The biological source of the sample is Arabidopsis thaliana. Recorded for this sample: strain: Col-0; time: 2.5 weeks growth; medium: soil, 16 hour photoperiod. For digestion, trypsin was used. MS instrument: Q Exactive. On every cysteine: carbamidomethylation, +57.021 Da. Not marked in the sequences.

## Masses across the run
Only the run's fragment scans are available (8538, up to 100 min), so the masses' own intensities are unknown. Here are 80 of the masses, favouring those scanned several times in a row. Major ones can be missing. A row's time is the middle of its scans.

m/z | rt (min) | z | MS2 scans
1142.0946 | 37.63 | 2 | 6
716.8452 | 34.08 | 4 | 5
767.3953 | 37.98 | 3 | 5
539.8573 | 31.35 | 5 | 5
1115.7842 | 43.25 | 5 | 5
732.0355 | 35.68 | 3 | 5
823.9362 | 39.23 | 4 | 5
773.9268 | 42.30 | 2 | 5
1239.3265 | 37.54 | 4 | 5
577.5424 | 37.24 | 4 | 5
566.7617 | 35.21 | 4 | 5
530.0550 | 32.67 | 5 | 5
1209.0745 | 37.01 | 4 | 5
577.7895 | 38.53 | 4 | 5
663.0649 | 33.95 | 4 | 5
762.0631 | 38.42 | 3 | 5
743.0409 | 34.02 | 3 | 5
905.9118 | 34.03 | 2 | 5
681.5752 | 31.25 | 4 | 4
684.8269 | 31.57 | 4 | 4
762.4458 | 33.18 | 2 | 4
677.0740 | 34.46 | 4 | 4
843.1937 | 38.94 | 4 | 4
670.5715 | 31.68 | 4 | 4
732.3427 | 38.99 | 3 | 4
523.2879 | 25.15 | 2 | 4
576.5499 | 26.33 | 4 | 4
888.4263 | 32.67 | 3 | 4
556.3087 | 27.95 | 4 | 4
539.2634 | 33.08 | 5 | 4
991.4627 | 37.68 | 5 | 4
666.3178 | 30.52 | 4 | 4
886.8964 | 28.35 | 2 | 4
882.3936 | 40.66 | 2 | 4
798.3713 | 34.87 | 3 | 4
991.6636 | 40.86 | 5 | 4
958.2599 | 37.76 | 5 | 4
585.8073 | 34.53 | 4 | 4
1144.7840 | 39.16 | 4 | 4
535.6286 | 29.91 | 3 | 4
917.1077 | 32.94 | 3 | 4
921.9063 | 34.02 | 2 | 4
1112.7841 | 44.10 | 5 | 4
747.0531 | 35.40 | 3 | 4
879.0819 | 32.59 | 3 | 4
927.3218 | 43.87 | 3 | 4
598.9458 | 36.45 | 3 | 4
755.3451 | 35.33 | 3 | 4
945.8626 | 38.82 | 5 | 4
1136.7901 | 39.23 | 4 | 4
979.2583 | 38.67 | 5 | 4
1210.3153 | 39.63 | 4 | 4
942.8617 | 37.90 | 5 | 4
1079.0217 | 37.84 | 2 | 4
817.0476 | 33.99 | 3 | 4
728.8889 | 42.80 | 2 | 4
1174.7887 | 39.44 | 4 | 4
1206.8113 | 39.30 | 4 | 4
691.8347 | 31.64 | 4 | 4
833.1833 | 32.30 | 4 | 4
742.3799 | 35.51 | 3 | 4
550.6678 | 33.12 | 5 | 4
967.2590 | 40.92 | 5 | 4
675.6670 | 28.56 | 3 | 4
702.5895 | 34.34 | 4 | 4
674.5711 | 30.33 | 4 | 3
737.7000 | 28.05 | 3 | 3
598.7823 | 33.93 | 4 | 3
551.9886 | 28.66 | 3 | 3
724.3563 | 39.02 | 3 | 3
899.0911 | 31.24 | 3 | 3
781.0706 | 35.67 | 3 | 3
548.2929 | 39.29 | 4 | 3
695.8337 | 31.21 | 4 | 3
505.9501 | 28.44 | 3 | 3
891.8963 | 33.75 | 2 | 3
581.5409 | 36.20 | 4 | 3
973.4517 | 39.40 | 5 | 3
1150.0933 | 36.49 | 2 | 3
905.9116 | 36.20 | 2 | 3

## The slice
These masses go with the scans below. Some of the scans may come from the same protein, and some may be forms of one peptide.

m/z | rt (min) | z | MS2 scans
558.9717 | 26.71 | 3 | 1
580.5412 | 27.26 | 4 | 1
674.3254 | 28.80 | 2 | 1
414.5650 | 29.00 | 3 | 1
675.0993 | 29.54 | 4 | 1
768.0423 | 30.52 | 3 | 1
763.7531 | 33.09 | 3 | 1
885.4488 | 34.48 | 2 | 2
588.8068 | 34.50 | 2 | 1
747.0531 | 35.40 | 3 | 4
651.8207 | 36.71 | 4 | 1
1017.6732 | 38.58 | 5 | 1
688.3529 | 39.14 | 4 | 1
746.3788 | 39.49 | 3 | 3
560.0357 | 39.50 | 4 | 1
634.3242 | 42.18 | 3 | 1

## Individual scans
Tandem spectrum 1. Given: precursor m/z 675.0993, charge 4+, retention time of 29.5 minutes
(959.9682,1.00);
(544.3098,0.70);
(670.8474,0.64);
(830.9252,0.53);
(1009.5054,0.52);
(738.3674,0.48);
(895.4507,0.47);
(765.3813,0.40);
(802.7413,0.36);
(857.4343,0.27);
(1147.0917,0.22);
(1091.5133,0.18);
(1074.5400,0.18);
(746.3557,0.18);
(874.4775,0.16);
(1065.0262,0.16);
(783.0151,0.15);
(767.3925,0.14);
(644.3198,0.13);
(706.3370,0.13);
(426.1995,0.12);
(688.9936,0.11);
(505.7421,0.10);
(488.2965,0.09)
Assigned peaks: y8 (874.4775) | y10(2+) (544.3098) | y14(2+) (738.3674) | y16(2+) (830.9252) | y17(2+) (895.4507) | y18(2+) (959.9682) | y19(2+) (1009.5054) | y22(3+) (802.7413) | y20-NH3(2+) (1065.0262) | prec-NH3(4+) (670.8474)
Plausible peptides: {"KYIFQVEEGKEGSDGRPSVGPVYR": 0.90}
Protein: Long chain acyl-CoA synthetase 4 (LACS4, Q9T0A0)

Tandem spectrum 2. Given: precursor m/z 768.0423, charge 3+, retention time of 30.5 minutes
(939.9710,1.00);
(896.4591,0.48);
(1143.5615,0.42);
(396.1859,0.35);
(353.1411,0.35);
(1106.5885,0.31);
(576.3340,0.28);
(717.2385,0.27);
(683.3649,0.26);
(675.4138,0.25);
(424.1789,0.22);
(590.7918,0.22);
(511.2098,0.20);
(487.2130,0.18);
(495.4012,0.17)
Assigned peaks: y5 (576.3340) | y6 (675.4138) | y17(2+) (896.4591) | y18(2+) (939.9710) | b4 (353.1411) | b5 (424.1789) | b6 (511.2098) | a5 (396.1859)
Plausible peptides: {"(-17.03)-QSGPASAEIKSADDASEVVSDKK": 0.60, "something else": 0.40}
Protein: Protein disulfide isomerase-like 1-1 (PDIL1-1, Q9XI01), if the peptide is right

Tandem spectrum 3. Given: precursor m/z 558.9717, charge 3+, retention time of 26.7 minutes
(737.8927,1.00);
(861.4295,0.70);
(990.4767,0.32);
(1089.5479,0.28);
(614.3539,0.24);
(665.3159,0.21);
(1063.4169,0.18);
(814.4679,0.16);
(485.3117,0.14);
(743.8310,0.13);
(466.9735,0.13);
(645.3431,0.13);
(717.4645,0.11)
Assigned peaks: y6 (665.3159) | y8 (861.4295) | y9 (990.4767) | y10 (1089.5479) | y14(2+) (737.8927) | b8 (814.4679)
Plausible peptides: {"SISGLKVEPVENSTSK": 0.90}
Protein: Putative ion channel POLLUX-like 1 (At5g02940, Q8VZM7)

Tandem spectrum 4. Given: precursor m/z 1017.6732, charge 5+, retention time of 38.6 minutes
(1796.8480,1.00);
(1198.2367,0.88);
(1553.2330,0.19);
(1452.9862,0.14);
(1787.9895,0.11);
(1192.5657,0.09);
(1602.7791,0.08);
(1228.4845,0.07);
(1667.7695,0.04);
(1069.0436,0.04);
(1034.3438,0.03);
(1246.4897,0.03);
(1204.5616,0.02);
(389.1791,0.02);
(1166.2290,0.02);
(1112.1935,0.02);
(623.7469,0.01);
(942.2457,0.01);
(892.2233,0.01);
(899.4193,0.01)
Assigned peaks: none
Plausible peptides: not identified

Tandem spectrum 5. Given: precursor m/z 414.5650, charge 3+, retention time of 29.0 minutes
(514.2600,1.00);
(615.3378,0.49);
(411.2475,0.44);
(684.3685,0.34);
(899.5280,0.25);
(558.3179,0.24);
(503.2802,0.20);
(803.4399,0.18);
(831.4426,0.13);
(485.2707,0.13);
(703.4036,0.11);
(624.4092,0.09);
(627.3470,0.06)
Assigned peaks: y3 (411.2475) | y4 (558.3179) | y5 (615.3378) | b4 (514.2600) | b5 (627.3470) | b6 (684.3685) | b7 (831.4426) | a7 (803.4399)
Plausible peptides: {"RLEDLGFHVR": 0.90}
Protein: RING-type E3 ubiquitin transferase (AT9943_LOCUS2123, A0A7G2DYQ5)

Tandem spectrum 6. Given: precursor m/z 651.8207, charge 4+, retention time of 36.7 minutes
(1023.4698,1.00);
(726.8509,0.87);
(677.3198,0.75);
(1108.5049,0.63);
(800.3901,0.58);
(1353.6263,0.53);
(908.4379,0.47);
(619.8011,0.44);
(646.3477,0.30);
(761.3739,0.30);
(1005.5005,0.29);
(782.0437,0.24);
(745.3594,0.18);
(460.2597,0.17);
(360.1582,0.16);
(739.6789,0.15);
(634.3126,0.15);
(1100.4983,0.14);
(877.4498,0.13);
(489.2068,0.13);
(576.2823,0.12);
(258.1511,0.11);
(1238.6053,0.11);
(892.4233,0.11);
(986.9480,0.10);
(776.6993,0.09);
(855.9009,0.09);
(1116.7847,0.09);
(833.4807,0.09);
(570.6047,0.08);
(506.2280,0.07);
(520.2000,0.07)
Assigned peaks: y6 (646.3477) | y7 (761.3739) | y8 (908.4379) | y9 (1023.4698) | y10(2+) (576.2823) | y11 (1238.6053) | y11(2+) (619.8011) | y12 (1353.6263) | y12(2+) (677.3198) | y13(2+) (726.8509) | y14(2+) (800.3901) | y20(3+) (782.0437) | b7 (877.4498) | b8 (1005.5005) | b19(2+) (1108.5049) | y2-H2O (258.1511) | y15-NH3(2+) (855.9009) | internal PFD (360.1582) | internal KDFD (506.2280)
Plausible peptides: {"LFKPFDEQFVDSKDFDGEALEK": 0.99}
Protein: Protein disulfide isomerase-like 1-1 (PDIL1-1, Q9XI01)

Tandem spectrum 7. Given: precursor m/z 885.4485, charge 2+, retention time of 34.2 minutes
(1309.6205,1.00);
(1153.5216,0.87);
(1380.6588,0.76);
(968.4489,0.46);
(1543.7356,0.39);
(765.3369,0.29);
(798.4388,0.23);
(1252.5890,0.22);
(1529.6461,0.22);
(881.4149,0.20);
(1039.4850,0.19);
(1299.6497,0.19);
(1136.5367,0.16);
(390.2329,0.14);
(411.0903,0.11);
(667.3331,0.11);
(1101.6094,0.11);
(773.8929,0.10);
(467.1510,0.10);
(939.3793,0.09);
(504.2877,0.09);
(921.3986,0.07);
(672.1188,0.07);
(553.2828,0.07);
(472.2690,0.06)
Assigned peaks: y5 (553.2828) | y8 (881.4149) | y9 (968.4489) | y10 (1039.4850) | y11 (1153.5216) | y12 (1252.5890) | y13 (1309.6205) | y14 (1380.6588) | y15 (1543.7356) | b3 (390.2329)
Plausible peptides: {"IIYAGVNASDVNFSSGR": 0.99}
Protein: hypothetical protein (AT9943_LOCUS3462, A0A7G2E2S3)

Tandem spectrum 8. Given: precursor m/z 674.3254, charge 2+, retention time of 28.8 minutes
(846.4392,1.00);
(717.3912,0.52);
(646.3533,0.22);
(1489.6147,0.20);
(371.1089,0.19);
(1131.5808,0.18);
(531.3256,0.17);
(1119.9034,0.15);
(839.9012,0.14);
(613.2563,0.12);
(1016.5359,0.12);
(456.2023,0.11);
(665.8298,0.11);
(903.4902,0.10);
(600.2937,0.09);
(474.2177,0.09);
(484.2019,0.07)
Assigned peaks: y5 (531.3256) | y6 (646.3533) | y7 (717.3912) | y8 (846.4392) | y10 (1016.5359) | y11 (1131.5808) | b5-H2O (484.2019) | b6-H2O (613.2563)
Plausible peptides: {"ESDGLEADSVVAR": 0.99}
Protein: RING-type E3 ubiquitin transferase (AT9943_LOCUS2123, A0A7G2DYQ5)

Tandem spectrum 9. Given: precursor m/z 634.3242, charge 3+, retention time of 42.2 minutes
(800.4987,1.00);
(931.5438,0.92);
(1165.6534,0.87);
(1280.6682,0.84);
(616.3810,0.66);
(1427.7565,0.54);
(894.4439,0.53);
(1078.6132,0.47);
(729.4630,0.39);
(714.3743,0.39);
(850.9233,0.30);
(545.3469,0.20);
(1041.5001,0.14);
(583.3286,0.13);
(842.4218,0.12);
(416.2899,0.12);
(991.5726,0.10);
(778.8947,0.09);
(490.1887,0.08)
Assigned peaks: y3 (416.2899) | y4 (545.3469) | y5 (616.3810) | y6 (729.4630) | y7 (800.4987) | y8 (931.5438) | y9 (1078.6132) | y10 (1165.6534) | y10(2+) (583.3286) | y11 (1280.6682) | y12 (1427.7565) | y12(2+) (714.3743) | y13(2+) (778.8947) | y15(2+) (850.9233) | y16(2+) (894.4439) | y15-NH3(2+) (842.4218)
Plausible peptides: {"LSGSEFDSFMAIAEKLR": 0.99}
Protein: Protein disulfide isomerase-like 1-1 (PDIL1-1, Q9XI01)

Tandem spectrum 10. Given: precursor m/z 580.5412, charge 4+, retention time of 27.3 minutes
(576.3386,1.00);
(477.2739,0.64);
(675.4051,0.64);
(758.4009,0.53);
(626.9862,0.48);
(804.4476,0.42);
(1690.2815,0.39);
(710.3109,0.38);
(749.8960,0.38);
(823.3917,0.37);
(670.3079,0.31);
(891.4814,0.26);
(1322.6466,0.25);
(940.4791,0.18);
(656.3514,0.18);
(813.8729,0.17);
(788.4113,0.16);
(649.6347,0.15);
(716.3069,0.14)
Assigned peaks: y4 (477.2739) | y5 (576.3386) | y6 (675.4051) | y7 (804.4476) | y8 (891.4814) | y18(3+) (626.9862) | b8-H2O (710.3109) | b9-H2O (823.3917) | b14-H2O(2+) (670.3079) | b17-H2O(2+) (813.8729)
Plausible peptides: {"QSGPASAEIKSADDASEVVSDKK": 0.90}
Protein: Protein disulfide isomerase-like 1-1 (PDIL1-1, Q9XI01)

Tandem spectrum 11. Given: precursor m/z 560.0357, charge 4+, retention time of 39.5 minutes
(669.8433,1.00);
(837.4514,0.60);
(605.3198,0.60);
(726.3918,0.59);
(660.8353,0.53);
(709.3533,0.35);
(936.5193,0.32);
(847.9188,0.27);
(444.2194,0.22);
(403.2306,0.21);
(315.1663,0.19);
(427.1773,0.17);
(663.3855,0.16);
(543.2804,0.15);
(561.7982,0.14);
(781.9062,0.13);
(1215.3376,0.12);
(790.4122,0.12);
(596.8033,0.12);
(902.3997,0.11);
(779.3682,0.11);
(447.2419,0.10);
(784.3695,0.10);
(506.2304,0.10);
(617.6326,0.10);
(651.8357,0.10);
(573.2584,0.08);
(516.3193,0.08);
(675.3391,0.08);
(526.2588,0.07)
Assigned peaks: y6 (709.3533) | y7 (837.4514) | y8 (936.5193) | y9(2+) (561.7982) | y10(2+) (605.3198) | y11(2+) (669.8433) | y12(2+) (726.3918) | y13(2+) (790.4122) | y14(2+) (847.9188) | b3 (315.1663) | b5 (543.2804) | y10-NH3(2+) (596.8033) | y11-H2O(2+) (660.8353) | y13-NH3(2+) (781.9062) | b4-NH3 (427.1773) | b5-NH3 (526.2588) | internal DFKD (506.2304)
Plausible peptides: {"TNVEVDQIESWVKDFKDGK": 0.99}
Protein: Protein disulfide isomerase-like 1-1 (PDIL1-1, Q9XI01)

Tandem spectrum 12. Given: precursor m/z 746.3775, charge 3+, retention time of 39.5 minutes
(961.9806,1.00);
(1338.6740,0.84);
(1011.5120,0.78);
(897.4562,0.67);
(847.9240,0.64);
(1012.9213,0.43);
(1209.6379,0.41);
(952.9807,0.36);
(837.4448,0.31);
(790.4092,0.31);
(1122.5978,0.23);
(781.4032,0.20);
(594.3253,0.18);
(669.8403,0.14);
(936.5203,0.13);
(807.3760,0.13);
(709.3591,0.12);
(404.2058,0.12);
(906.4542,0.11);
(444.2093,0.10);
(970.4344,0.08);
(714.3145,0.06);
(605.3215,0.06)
Same neutral mass as scan 11, in a different charge state and at about the same time. The peaks in common include scan 11's y6, y7, y8, y10(2+), y11(2+), y13(2+) and y14(2+).
Assigned peaks: y5 (594.3253) | y6 (709.3591) | y7 (837.4448) | y8 (936.5203) | y9 (1122.5978) | y10 (1209.6379) | y10(2+) (605.3215) | y11 (1338.6740) | y11(2+) (669.8403) | y13(2+) (790.4092) | y14(2+) (847.9240) | y15(2+) (897.4562) | y16(2+) (961.9806) | y17(2+) (1011.5120) | b4 (444.2093) | y13-H2O(2+) (781.4032) | y16-H2O(2+) (952.9807)
Plausible peptides: {"TNVEVDQIESWVKDFKDGK": 0.99}
Protein: Protein disulfide isomerase-like 1-1 (PDIL1-1, Q9XI01)

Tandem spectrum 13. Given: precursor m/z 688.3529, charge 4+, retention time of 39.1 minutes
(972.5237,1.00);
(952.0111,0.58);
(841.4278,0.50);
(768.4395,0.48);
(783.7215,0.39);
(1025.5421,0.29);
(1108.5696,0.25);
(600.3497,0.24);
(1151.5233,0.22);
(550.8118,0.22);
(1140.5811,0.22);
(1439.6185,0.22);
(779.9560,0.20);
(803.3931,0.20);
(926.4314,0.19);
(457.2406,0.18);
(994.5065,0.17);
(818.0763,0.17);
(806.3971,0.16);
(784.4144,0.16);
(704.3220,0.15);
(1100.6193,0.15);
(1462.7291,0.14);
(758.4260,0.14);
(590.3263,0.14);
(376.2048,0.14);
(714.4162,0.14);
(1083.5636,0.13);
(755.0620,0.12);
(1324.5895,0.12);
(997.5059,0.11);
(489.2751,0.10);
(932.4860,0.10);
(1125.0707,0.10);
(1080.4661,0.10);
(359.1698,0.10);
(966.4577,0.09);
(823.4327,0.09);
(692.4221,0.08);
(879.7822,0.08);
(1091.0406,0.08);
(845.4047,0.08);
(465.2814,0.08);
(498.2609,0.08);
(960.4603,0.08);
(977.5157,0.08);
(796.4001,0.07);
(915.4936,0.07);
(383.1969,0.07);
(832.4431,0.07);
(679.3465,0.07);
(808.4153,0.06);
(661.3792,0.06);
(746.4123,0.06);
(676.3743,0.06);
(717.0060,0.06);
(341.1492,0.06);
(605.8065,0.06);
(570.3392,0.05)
Assigned peaks: y3 (457.2406) | y4 (570.3392) | y6 (768.4395) | y7 (915.4936) | y8 (972.5237) | y9 (1100.6193) | y9(2+) (550.8118) | y10(2+) (600.3497) | y16(2+) (952.0111) | y17(2+) (1025.5421) | y22(3+) (841.4278) | y23(3+) (879.7822) | b20(2+) (1091.0406) | y6-NH3(2+) (376.2048) | b4-H2O (383.1969)
Plausible peptides: {"LDATANDFPKDTFDVKGFPTIYFK": 0.90}
Protein: Protein disulfide isomerase-like 1-1 (PDIL1-1, Q9XI01)

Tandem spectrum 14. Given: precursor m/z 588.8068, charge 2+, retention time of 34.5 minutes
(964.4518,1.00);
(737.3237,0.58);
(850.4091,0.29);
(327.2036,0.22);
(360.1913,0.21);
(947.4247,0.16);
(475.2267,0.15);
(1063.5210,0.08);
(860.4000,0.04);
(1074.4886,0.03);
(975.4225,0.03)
Assigned peaks: y4 (475.2267) | y6 (737.3237) | y7 (850.4091) | y8 (964.4518) | y9 (1063.5210) | b3 (327.2036) | y8-NH3 (947.4247)
Plausible peptides: {"LVNLFDDGQR": 0.99}
Protein: hypothetical protein (At1g15060, A0A384L9K6)

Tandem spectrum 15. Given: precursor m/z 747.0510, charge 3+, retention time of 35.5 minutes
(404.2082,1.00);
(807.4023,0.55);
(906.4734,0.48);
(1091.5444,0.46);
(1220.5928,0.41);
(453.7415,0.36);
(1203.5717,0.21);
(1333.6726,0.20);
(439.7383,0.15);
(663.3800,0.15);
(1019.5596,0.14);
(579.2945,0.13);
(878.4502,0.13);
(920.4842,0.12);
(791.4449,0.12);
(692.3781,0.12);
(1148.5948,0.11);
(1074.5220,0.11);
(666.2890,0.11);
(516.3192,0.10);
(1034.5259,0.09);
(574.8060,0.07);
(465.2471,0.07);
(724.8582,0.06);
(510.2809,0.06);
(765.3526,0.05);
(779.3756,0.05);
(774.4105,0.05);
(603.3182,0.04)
Assigned peaks: y8 (906.4734) | y8(2+) (453.7415) | y9 (1019.5596) | y9(2+) (510.2809) | y10 (1148.5948) | y10(2+) (574.8060) | b10 (1091.5444) | b11 (1220.5928) | b12 (1333.6726)
Plausible peptides: {"LILEVSST(+79.97)PAEITQQLMASK": 0.30, "LILEVSS(+79.97)TPAEITQQLMASK": 0.05, "LILEVS(+79.97)STPAEITQQLMASK": 0.05, "something else": 0.60}
Localization is not certain.
Protein: AAA+ ATPase domain-containing protein (AXX17_At1g39970, A0A178WCX6), if the peptide is right

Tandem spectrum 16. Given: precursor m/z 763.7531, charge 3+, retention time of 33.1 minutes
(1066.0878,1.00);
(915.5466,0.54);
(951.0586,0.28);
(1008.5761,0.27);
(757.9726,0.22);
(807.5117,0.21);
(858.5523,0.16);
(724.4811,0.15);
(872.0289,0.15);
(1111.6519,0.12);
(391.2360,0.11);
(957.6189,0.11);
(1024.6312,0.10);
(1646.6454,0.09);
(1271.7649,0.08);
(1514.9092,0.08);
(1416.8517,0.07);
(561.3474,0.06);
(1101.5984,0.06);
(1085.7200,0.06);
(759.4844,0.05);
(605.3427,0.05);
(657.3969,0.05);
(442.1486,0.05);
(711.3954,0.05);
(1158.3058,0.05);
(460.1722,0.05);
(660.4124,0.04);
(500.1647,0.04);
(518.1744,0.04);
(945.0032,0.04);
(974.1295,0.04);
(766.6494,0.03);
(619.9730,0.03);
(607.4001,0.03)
Assigned peaks: y3 (391.2360) | y5 (561.3474) | y6 (660.4124) | y7 (759.4844) | y8 (858.5523) | y9 (957.6189) | y10 (1085.7200) | y11(2+) (607.4001) | y14 (1514.9092) | y14(2+) (757.9726) | y15(2+) (807.5117) | y16(2+) (872.0289) | y17(2+) (915.5466) | y18(2+) (951.0586) | y19(2+) (1008.5761) | y20(2+) (1066.0878) | y21(2+) (1101.5984) | b5 (460.1722) | b5-H2O (442.1486)
Plausible peptides: {"SADDASEVVSDKKVVVVGIFPK": 0.99}
Protein: Protein disulfide isomerase-like 1-1 (PDIL1-1, Q9XI01)

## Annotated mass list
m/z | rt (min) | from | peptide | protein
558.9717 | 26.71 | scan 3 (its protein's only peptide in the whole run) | SISGLKVEPVENSTSK | At5g02940 (rests on one peptide)
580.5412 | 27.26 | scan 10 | QSGPASAEIKSADDASEVVSDKK | PDIL1-1
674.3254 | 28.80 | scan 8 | ESDGLEADSVVAR | RING-type E3 ubiquitin transferase (A0A7G2DYQ5)
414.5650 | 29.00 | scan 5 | RLEDLGFHVR | RING-type E3 ubiquitin transferase (A0A7G2DYQ5)
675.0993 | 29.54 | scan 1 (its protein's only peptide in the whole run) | KYIFQVEEGKEGSDGRPSVGPVYR | LACS4 (rests on one peptide)
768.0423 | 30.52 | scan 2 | (-17.03)-QSGPASAEIKSADDASEVVSDKK (uncertain) | PDIL1-1, if the peptide is right
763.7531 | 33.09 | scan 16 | SADDASEVVSDKKVVVVGIFPK | PDIL1-1
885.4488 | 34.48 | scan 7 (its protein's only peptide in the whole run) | IIYAGVNASDVNFSSGR | hypothetical protein (A0A7G2E2S3) (rests on one peptide)
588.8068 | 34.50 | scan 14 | LVNLFDDGQR | hypothetical protein (A0A384L9K6)
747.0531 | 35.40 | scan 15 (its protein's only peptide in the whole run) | LILEVSST(+79.97)PAEITQQLMASK (only a guess) | AAA+ ATPase domain-containing protein (A0A178WCX6), if the peptide is right (rests on one peptide)
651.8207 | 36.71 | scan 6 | LFKPFDEQFVDSKDFDGEALEK | PDIL1-1
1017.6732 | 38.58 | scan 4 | unlabelled | -
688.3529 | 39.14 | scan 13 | LDATANDFPKDTFDVKGFPTIYFK | PDIL1-1
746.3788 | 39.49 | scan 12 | TNVEVDQIESWVKDFKDGK | PDIL1-1
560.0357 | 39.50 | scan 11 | TNVEVDQIESWVKDFKDGK | PDIL1-1
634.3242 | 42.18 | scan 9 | LSGSEFDSFMAIAEKLR | PDIL1-1

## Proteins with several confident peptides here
- Scans 5 and 8: 2 peptides of RING-type E3 ubiquitin transferase (AT9943_LOCUS2123, A0A7G2DYQ5). These scans cover residues 933-942 and 946-958 of its 1475 residues.
- Scans 6, 9, 10, 11, 12, 13 and 16: 6 peptides of Protein disulfide isomerase-like 1-1 (PDIL1-1, Q9XI01). These scans cover residues 139-187, 215-236, 340-358 and 432-455 of its 501 residues. Scan 2 may belong here too.